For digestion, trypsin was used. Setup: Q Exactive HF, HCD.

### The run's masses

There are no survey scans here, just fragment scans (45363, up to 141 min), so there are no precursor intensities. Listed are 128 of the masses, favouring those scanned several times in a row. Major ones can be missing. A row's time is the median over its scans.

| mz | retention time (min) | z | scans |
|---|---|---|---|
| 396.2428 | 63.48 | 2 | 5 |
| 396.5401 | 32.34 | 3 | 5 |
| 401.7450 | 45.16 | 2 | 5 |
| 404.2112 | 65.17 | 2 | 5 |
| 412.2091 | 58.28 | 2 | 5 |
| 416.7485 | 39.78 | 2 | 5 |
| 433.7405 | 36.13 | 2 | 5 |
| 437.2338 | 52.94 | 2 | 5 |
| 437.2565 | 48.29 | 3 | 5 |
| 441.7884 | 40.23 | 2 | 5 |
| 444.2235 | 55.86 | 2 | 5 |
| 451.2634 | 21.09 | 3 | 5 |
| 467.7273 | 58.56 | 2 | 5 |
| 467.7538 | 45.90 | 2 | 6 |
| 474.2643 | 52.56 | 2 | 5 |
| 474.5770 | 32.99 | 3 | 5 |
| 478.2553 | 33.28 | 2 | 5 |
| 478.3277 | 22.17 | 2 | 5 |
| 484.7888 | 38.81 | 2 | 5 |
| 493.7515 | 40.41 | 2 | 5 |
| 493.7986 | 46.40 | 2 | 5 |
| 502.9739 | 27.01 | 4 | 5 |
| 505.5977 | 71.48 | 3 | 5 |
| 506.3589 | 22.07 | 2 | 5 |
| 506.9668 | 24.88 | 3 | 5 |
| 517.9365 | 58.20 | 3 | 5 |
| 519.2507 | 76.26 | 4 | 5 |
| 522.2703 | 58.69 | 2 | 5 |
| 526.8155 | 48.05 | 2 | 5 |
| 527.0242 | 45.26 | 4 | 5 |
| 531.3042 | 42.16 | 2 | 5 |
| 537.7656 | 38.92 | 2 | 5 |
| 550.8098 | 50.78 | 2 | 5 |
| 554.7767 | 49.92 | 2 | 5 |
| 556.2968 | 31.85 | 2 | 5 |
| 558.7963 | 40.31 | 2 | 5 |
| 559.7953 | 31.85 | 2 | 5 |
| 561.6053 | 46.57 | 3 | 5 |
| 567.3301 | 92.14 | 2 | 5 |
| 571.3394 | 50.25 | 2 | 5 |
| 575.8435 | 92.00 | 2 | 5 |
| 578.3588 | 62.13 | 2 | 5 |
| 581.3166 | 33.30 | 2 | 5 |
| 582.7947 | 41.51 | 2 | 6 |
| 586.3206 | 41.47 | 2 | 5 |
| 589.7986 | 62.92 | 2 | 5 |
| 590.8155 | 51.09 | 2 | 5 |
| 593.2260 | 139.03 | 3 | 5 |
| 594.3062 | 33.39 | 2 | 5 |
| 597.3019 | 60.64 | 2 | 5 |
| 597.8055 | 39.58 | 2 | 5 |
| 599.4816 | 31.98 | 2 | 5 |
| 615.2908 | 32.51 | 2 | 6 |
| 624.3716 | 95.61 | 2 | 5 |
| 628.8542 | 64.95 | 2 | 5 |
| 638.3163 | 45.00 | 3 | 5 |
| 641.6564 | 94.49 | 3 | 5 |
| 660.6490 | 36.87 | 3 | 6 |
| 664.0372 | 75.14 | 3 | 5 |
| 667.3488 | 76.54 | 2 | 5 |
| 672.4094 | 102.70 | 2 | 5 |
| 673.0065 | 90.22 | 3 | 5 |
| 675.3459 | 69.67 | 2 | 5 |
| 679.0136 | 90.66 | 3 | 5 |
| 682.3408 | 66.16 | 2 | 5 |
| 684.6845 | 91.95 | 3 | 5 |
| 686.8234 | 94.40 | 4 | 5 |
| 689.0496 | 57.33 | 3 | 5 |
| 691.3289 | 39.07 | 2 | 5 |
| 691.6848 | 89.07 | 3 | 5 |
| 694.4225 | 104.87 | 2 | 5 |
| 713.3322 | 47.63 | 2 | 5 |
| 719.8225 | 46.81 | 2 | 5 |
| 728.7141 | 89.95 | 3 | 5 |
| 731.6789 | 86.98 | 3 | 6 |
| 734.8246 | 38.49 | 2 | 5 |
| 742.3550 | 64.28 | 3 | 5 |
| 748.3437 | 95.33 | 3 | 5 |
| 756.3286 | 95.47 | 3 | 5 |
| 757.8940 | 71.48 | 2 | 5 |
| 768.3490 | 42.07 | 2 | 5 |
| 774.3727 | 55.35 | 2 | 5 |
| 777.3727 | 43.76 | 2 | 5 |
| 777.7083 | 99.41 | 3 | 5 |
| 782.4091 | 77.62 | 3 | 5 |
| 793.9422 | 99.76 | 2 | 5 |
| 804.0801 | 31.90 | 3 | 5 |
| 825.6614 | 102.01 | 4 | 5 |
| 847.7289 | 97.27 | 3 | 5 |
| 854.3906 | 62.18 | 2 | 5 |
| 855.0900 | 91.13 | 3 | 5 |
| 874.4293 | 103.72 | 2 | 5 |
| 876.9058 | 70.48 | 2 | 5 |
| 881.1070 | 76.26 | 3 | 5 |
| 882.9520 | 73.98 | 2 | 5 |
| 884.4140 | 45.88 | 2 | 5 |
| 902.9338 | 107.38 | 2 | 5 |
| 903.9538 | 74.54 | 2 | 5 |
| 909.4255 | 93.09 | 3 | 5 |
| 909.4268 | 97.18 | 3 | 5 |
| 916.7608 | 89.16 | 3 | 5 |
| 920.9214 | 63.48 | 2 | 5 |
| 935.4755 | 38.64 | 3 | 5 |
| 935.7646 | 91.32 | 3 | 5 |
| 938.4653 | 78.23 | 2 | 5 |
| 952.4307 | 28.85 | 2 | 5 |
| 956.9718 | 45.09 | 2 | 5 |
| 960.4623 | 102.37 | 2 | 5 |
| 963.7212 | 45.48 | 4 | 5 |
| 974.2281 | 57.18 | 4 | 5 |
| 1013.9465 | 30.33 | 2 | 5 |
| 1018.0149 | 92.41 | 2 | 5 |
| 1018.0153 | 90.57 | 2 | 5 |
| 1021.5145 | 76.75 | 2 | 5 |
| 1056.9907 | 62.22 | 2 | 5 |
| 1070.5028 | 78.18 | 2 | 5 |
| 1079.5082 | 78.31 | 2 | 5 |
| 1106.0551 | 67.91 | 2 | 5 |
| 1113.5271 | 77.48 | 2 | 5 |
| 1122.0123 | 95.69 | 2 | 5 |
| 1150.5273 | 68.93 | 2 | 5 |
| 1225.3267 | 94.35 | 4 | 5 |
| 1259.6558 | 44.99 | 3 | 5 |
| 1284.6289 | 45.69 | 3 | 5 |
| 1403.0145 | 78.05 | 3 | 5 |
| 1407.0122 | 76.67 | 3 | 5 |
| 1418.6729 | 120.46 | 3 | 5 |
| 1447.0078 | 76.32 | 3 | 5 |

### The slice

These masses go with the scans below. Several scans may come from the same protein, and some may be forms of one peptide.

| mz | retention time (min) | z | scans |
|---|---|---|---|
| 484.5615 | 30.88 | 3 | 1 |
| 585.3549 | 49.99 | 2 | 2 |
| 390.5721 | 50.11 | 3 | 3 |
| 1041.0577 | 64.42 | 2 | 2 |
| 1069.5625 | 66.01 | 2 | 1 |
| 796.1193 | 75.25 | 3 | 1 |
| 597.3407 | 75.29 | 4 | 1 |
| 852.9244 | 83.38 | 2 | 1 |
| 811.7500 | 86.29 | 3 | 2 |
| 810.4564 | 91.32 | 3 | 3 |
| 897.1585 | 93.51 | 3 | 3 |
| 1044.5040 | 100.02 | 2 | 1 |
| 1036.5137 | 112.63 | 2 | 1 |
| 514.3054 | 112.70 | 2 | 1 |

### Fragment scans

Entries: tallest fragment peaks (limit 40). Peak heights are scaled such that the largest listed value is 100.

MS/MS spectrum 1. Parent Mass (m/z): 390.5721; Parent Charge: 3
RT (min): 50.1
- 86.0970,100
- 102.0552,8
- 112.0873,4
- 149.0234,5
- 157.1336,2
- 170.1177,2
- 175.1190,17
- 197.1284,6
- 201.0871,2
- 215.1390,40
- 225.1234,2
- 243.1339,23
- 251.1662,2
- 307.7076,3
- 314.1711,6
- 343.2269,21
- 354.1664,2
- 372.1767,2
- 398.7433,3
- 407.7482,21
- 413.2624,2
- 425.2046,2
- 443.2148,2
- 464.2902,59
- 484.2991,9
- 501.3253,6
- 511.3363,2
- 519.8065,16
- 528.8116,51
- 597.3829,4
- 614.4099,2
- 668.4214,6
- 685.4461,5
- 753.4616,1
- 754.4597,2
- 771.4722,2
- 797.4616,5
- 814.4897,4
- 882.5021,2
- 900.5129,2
Fragment matches:
y1	175.1190
y4	501.3253
y4++	251.1662
y5	614.4099
y5++	307.7076
y6	685.4461
y6++	343.2269
y7	814.4897
y7++	407.7482
y8++	464.2902
y9++	528.8116
b2	243.1339
y3-NH3	413.2624
y4-NH3	484.2991
y5-NH3	597.3829
y6-NH3	668.4214
y7-NH3	797.4616
y7-H2O++	398.7433
y9-H2O++	519.8065
b2-H2O	225.1234
a2	215.1390
internal EA	201.0871
internal IEA	314.1711
internal EIE-H2O	354.1664
internal EIE	372.1767
internal EIEA	443.2148
imm(L/I)	86.0970
imm(E)	102.0552
imm(R-NH3)	112.0873
Sequence: IEIEAIAVRR 99%

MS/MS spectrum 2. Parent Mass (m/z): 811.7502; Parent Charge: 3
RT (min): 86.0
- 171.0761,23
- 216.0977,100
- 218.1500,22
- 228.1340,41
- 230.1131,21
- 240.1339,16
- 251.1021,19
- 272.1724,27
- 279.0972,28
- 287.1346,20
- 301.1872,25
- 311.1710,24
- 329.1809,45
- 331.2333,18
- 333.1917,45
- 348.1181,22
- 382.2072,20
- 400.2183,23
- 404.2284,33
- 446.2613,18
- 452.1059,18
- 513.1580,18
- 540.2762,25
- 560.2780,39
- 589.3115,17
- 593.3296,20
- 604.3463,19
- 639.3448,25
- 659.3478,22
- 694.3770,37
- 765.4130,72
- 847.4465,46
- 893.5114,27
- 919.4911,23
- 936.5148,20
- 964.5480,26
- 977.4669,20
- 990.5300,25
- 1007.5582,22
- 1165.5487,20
Fragment matches:
y2	218.1500
y3	331.2333
y4	446.2613
y5	593.3296
y6	694.3770
y7	765.4130
y8	936.5148
y9	1007.5582
b3	216.0977
b4	329.1809
b5	400.2183
y8-NH3	919.4911
y9-NH3	990.5300
b4-H2O	311.1710
b5-H2O	382.2072
b7-H2O	540.2762
b8-H2O	639.3448
a4	301.1872
internal LN	228.1340
internal AGT	230.1131
Sequence: SGALAGTVLNDANNQAK[Carbamyl]ATFDLAK 40%

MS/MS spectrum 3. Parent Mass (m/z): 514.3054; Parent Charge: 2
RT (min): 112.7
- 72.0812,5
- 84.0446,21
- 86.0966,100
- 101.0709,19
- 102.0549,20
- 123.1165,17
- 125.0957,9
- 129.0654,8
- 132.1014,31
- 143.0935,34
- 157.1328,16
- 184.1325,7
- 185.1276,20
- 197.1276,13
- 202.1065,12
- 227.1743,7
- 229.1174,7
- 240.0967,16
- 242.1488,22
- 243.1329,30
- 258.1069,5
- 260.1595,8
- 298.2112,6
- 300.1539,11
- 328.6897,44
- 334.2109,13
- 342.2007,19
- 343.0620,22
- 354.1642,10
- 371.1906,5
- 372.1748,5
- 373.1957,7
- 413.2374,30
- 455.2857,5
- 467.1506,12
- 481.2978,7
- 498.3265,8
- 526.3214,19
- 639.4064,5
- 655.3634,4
Fragment matches:
y1	132.1014
y2	260.1595
b2	185.1276
b3	298.2112
b4	413.2374
b5	526.3214
b6	639.4064
y2-H2O	242.1488
y2-NH3	243.1329
y3-H2O	371.1906
y3-NH3	372.1748
a2	157.1328
a5	498.3265
internal LL	227.1743
internal LD	229.1174
internal EQ-H2O	240.0967
internal EQ	258.1069
internal ALD	300.1539
internal LDL	342.2007
internal LDLL	455.2857
imm(E-H2O)	84.0446
imm(L/I)	86.0966
imm(Q)	101.0709
imm(E)	102.0549
Sequence: LALDLLEQI 99%

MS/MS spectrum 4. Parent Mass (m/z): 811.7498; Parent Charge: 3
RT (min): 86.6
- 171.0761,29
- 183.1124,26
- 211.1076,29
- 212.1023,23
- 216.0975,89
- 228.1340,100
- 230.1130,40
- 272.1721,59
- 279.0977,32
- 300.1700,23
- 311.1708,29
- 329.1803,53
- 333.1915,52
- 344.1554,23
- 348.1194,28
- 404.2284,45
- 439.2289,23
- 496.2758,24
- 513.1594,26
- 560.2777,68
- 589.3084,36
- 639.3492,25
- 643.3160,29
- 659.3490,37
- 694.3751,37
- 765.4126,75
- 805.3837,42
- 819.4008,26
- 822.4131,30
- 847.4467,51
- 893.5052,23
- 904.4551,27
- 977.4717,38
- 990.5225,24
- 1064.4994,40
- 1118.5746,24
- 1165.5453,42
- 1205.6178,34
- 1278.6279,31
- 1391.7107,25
Fragment matches: -
Sequence: unidentified

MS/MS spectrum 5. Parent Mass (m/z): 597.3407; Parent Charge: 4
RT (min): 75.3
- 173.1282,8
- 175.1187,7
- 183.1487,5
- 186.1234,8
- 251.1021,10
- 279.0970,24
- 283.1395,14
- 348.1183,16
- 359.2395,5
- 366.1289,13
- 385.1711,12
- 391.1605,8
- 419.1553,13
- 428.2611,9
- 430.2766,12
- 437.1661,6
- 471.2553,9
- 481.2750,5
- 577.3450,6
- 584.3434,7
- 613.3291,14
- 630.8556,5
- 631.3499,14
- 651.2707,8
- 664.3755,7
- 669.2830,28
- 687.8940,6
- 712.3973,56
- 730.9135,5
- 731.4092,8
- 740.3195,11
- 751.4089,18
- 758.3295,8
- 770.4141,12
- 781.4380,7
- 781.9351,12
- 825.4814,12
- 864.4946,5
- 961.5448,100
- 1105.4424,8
Fragment matches:
y1	175.1187
y3	359.2395
y4	430.2766
y5	577.3450
y6	664.3755
y7	751.4089
y8	864.4946
y9	961.5448
y9++	481.2750
y12++	630.8556
y14++	730.9135
y15++	781.4380
b7	613.3291
b8	712.3973
b9	825.4814
internal GK	186.1234
y14++ isotope	731.4092
y15++ isotope	781.9351
Sequence: AGIKAGDVITSLNGKPISSFAALR 99%

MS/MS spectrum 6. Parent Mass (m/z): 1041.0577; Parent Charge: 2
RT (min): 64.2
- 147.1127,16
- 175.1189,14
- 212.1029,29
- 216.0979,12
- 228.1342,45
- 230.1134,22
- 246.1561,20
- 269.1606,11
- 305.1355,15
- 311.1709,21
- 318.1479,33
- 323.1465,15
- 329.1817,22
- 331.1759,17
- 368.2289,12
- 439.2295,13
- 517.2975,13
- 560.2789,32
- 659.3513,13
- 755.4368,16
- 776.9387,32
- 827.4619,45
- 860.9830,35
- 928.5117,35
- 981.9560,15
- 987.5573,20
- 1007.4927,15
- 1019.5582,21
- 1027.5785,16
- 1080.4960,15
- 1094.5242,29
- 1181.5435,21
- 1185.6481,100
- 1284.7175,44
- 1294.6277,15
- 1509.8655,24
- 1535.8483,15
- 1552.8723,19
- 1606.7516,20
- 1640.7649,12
Fragment matches:
y1	147.1127
y5	517.2975
y8	827.4619
y9	928.5117
y10	1027.5785
y12	1185.6481
y13	1284.7175
y15	1552.8723
y15++	776.9387
b3	318.1479
y15-NH3	1535.8483
internal PNV	311.1709
internal PK[Carbamyl]V	368.2289
Sequence: GLM[Oxidation]PNPK[Carbamyl]VGTVTPNVAEAVK 40%

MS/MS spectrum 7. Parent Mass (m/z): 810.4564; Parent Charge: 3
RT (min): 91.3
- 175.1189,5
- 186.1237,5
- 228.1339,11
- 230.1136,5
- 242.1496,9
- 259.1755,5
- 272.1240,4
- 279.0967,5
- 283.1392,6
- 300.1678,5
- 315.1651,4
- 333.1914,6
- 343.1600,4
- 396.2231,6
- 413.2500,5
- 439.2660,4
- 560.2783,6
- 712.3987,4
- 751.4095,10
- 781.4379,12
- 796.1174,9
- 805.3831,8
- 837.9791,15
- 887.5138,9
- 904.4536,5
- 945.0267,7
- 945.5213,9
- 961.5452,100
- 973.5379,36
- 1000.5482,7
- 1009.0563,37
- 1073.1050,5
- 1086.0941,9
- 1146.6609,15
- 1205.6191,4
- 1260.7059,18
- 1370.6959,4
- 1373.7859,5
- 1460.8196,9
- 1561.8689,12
Against scan 5, this peptide measures about 43.01 Da heavier. Recurring here: that scan's y1, y7, y9 and y15++.
Fragment matches:
y1	175.1189
y7	751.4095
y9	961.5452
y11	1146.6609
y12	1260.7059
y13	1373.7859
y14	1460.8196
y15	1561.8689
y15++	781.4379
y16++	837.9791
y17++	887.5138
y18++	945.0267
y19++	973.5379
y20++	1009.0563
b3	242.1496
b4	413.2500
b20++	1000.5482
y21-NH3++	1086.0941
b4-NH3	396.2231
internal GK	186.1237
internal LN	228.1339
internal GDV	272.1240
internal K[Carbamyl]AG	300.1678
internal SLN	315.1651
internal AGDV	343.1600
y18++ isotope	945.5213
Sequence: AGIK[Carbamyl]AGDVITSLNGKPISSFAALR 90%

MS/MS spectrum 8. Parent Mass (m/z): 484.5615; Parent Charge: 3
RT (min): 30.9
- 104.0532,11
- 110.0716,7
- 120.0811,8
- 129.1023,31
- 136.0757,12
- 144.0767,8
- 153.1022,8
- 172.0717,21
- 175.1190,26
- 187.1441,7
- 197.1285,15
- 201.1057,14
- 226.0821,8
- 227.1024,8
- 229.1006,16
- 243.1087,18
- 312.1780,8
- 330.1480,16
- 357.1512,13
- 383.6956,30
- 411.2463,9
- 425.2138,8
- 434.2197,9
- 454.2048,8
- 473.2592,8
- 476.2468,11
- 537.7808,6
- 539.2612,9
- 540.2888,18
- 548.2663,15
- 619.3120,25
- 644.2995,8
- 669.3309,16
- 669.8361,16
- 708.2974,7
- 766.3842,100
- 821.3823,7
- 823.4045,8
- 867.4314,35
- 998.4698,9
Fragment matches: -
Sequence: unidentified

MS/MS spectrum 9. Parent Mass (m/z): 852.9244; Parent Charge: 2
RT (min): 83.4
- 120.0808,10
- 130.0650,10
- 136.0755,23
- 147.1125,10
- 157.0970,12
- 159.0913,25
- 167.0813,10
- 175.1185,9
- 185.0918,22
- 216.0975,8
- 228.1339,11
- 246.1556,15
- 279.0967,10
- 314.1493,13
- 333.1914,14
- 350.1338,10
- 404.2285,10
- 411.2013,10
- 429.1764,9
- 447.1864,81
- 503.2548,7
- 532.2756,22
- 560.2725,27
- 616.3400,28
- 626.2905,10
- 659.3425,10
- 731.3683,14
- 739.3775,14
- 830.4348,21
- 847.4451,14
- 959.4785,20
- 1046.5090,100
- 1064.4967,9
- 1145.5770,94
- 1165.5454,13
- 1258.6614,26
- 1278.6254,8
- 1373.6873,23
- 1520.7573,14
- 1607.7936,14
Fragment matches:
y1	175.1185
y2	246.1556
y4	503.2548
y5	616.3400
y6	731.3683
y7	830.4348
y8	959.4785
y9	1046.5090
y10	1145.5770
y11	1258.6614
y12	1373.6873
y13	1520.7573
y14	1607.7936
b2	185.0918
b4	447.1864
b5	560.2725
b6	659.3425
b2-H2O	167.0813
b3-H2O	314.1493
b4-H2O	429.1764
a2	157.0970
a5	532.2756
internal SFD	350.1338
imm(F)	120.0808
Sequence: PSFDIVSEVDLQEAR 99%

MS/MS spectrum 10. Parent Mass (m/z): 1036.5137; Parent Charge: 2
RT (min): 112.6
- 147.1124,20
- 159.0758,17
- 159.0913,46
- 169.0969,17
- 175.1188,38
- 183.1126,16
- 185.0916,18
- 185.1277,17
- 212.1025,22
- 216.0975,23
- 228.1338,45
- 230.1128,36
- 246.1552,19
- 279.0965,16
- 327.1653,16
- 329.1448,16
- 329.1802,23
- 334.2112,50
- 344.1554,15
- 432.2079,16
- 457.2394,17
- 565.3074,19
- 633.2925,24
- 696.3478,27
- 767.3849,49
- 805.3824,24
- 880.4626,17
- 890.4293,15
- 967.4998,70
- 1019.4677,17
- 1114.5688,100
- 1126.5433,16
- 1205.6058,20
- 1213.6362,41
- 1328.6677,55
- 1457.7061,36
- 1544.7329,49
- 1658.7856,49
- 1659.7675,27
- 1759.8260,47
Fragment matches:
y1	175.1188
y2	246.1552
y5	565.3074
y6	696.3478
y7	767.3849
y8	880.4626
y9	967.4998
y10	1114.5688
y11	1213.6362
y12	1328.6677
y13	1457.7061
y14	1544.7329
y15	1658.7856
y16	1759.8260
b2	185.1277
internal QT-H2O	212.1025
internal TN	216.0975
internal QT	230.1128
internal QTN	344.1554
Sequence: LAQTNSEDVFSLAMTAFAR 99%

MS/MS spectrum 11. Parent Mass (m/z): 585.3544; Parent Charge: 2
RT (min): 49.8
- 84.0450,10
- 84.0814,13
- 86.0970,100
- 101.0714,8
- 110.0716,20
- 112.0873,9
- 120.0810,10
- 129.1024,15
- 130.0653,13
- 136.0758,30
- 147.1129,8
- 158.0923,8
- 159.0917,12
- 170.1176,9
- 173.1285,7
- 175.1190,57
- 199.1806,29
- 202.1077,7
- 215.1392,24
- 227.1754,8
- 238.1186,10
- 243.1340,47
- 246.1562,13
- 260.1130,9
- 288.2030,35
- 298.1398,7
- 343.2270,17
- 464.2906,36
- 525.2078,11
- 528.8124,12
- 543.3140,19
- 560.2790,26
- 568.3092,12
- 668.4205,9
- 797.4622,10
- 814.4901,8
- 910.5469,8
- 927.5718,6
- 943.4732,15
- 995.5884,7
The same neutral mass as scan 1, at another charge and at about the same time. Recurring here: scan 1's b2, y1, y6++, y7, y8++ and y9++.
Fragment matches:
y1	175.1190
y6++	343.2270
y7	814.4901
y8	927.5718
y8++	464.2906
y9++	528.8124
b2	243.1340
b9	995.5884
y1-NH3	158.0923
y6-NH3	668.4205
y7-NH3	797.4622
y8-NH3	910.5469
a2	215.1392
imm(E-H2O)	84.0450
imm(L/I)	86.0970
imm(R-NH3)	112.0873
Sequence: IEIEAIAVRR 99%

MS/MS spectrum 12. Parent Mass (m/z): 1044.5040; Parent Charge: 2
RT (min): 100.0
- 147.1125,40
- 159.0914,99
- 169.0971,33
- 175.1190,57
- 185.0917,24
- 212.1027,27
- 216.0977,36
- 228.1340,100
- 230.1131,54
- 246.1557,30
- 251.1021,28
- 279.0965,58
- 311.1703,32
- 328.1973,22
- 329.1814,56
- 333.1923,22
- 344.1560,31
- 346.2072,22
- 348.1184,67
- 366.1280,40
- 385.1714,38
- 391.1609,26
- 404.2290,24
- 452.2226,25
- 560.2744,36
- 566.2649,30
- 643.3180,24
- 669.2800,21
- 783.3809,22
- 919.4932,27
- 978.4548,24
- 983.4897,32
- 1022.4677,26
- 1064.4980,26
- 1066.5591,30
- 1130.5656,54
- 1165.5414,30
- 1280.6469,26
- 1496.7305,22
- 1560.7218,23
Against scan 10, the neutral mass is about 15.98 Da heavier. Recurring here: that scan's y1 and y2. Shifted by that mass: scan 10's y7 to 783.3809, y9 to 983.4897, y10 to 1130.5656, y14 to 1560.7218.
Fragment matches:
y1	175.1190
y2	246.1557
y7	783.3809
y9	983.4897
y10	1130.5656
y14	1560.7218
y9-CH4SO	919.4932
y14-CH4SO	1496.7305
Sequence: LAQTNSEDVFSLAM[Oxidation]TAFAR 90%

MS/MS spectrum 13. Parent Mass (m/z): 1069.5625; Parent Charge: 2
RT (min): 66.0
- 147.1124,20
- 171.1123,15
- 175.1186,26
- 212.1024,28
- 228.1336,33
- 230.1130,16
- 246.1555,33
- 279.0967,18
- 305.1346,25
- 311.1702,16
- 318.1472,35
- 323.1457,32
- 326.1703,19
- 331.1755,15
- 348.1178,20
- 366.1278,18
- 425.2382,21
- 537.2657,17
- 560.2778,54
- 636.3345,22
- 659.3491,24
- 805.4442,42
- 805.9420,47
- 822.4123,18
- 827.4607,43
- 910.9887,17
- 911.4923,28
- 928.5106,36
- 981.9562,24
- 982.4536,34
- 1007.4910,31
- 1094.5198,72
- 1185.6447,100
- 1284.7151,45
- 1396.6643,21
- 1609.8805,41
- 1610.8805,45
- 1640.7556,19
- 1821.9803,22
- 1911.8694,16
Fragment matches:
y1	147.1124
y8	827.4607
y9	928.5106
y12	1185.6447
y13	1284.7151
y15	1609.8805
y15++	805.4442
y17++	910.9887
b2	171.1123
b3	318.1472
b10-NH3	1094.5198
internal PN	212.1024
internal PNV	311.1702
internal PK[Succinyl]	326.1703
internal PK[Succinyl]V	425.2382
internal PNPK[Succinyl]	537.2657
internal PNPK[Succinyl]V	636.3345
y15++ isotope	805.9420
y17++ isotope	911.4923
y15 isotope	1610.8805
Sequence: GLM[Oxidation]PNPK[Succinyl]VGTVTPNVAEAVK 40%

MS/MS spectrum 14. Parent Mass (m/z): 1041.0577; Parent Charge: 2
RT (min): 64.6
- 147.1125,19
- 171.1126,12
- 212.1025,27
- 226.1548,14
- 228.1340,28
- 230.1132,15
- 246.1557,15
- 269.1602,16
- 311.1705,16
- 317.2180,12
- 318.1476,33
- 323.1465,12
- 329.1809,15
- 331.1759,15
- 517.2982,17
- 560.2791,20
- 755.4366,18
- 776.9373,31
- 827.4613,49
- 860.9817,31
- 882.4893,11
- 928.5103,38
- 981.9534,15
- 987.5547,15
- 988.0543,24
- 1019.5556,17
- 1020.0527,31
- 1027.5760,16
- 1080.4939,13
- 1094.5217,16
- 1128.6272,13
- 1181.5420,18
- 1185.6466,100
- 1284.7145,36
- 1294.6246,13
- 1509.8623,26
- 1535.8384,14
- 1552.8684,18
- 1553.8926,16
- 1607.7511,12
Fragment matches:
y1	147.1125
y3	317.2180
y5	517.2982
y8	827.4613
y9	928.5103
y10	1027.5760
y11	1128.6272
y12	1185.6466
y13	1284.7145
y15	1552.8684
y15++	776.9373
y17++	882.4893
b2	171.1126
b3	318.1476
y15-NH3	1535.8384
internal PN	212.1025
internal PK[Carbamyl]	269.1602
internal PNV	311.1705
Sequence: GLM[Oxidation]PNPK[Carbamyl]VGTVTPNVAEAVK 90%

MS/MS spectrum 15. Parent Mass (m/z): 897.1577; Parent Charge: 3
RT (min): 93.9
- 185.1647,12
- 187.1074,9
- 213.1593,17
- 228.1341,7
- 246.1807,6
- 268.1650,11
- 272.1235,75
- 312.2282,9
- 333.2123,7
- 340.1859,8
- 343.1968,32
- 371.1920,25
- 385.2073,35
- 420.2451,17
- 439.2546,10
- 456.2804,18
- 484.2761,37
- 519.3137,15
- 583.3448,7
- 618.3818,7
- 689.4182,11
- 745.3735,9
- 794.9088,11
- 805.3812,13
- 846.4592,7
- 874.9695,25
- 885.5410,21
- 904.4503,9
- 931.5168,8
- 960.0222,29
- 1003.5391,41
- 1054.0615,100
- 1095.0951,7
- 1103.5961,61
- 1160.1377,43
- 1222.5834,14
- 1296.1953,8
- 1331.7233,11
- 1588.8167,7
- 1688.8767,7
Fragment matches: -
Sequence: unknown

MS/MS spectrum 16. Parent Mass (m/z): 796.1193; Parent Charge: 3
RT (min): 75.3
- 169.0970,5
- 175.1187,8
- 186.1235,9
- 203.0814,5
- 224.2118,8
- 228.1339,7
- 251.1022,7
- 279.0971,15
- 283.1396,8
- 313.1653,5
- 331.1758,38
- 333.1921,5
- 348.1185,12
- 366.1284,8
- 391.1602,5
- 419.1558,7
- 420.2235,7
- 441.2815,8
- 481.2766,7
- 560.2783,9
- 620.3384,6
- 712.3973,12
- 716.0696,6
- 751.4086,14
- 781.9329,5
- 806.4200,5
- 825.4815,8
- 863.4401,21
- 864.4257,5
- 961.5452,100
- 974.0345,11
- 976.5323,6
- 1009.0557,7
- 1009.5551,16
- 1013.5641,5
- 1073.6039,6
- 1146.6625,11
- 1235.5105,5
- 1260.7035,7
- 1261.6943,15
The same neutral mass as scan 5, at another charge and at about the same time. Recurring here: that scan's b8, b9, y1, y7, y9 and y9++.
Fragment matches:
y1	175.1187
y7	751.4086
y9	961.5452
y9++	481.2766
y11	1146.6625
y12	1260.7035
y20++	1009.0557
b5	441.2815
b8	712.3973
b9	825.4815
b11	1013.5641
internal GK	186.1235
internal LN	228.1339
y20++ isotope	1009.5551
Sequence: AGIKAGDVITSLNGKPISSFAALR 90%

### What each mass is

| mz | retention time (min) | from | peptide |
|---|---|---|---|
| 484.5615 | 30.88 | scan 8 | unknown |
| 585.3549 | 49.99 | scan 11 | IEIEAIAVRR |
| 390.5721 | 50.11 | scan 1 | IEIEAIAVRR |
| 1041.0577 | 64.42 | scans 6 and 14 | GLM[Oxidation]PNPK[Carbamyl]VGTVTPNVAEAVK |
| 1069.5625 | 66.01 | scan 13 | GLM[Oxidation]PNPK[Succinyl]VGTVTPNVAEAVK (only a guess) |
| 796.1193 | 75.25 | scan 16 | AGIKAGDVITSLNGKPISSFAALR |
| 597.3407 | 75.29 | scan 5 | AGIKAGDVITSLNGKPISSFAALR |
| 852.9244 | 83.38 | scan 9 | PSFDIVSEVDLQEAR |
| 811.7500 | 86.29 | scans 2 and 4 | SGALAGTVLNDANNQAK[Carbamyl]ATFDLAK (only a guess) |
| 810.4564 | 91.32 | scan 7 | AGIK[Carbamyl]AGDVITSLNGKPISSFAALR |
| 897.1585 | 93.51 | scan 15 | unknown |
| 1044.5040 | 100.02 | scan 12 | LAQTNSEDVFSLAM[Oxidation]TAFAR |
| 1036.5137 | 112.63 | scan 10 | LAQTNSEDVFSLAMTAFAR |
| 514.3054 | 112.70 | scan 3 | LALDLLEQI |